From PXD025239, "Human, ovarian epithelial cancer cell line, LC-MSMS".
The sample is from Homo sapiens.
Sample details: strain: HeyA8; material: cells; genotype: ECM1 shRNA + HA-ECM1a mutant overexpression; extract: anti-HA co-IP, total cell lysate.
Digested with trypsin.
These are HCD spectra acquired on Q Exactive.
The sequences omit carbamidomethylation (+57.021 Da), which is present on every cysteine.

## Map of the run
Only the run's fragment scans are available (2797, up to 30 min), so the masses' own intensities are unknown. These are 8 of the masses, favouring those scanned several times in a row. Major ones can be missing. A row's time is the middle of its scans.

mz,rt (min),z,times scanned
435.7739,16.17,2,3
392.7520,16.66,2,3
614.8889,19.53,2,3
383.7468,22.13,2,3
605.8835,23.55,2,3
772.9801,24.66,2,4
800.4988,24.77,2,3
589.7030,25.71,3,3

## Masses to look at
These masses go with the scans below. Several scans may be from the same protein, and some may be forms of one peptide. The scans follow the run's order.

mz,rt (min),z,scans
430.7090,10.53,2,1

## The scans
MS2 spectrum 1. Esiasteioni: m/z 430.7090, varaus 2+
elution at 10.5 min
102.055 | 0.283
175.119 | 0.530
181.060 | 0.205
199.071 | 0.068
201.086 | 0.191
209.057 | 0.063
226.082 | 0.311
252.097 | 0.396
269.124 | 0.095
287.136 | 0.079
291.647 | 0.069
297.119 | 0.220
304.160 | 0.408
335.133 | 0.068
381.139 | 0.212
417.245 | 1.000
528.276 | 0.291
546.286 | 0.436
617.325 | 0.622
Interpretation: ENAELER - 99%
Assignments:
102.055 | 0.283 a1
175.119 | 0.530 y1
181.060 | 0.205 unknown
199.071 | 0.068 unknown
201.086 | 0.191 int(AE)
209.057 | 0.063 unknown
226.082 | 0.311 b2-H2O
252.097 | 0.396 unknown
269.124 | 0.095 unknown
287.136 | 0.079 a3
291.647 | 0.069 unknown
297.119 | 0.220 b3-H2O
304.160 | 0.408 y2
335.133 | 0.068 unknown
381.139 | 0.212 unknown
417.245 | 1.000 y3
528.276 | 0.291 y4-H2O
546.286 | 0.436 y4
617.325 | 0.622 y5

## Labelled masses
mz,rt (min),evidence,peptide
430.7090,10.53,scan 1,ENAELER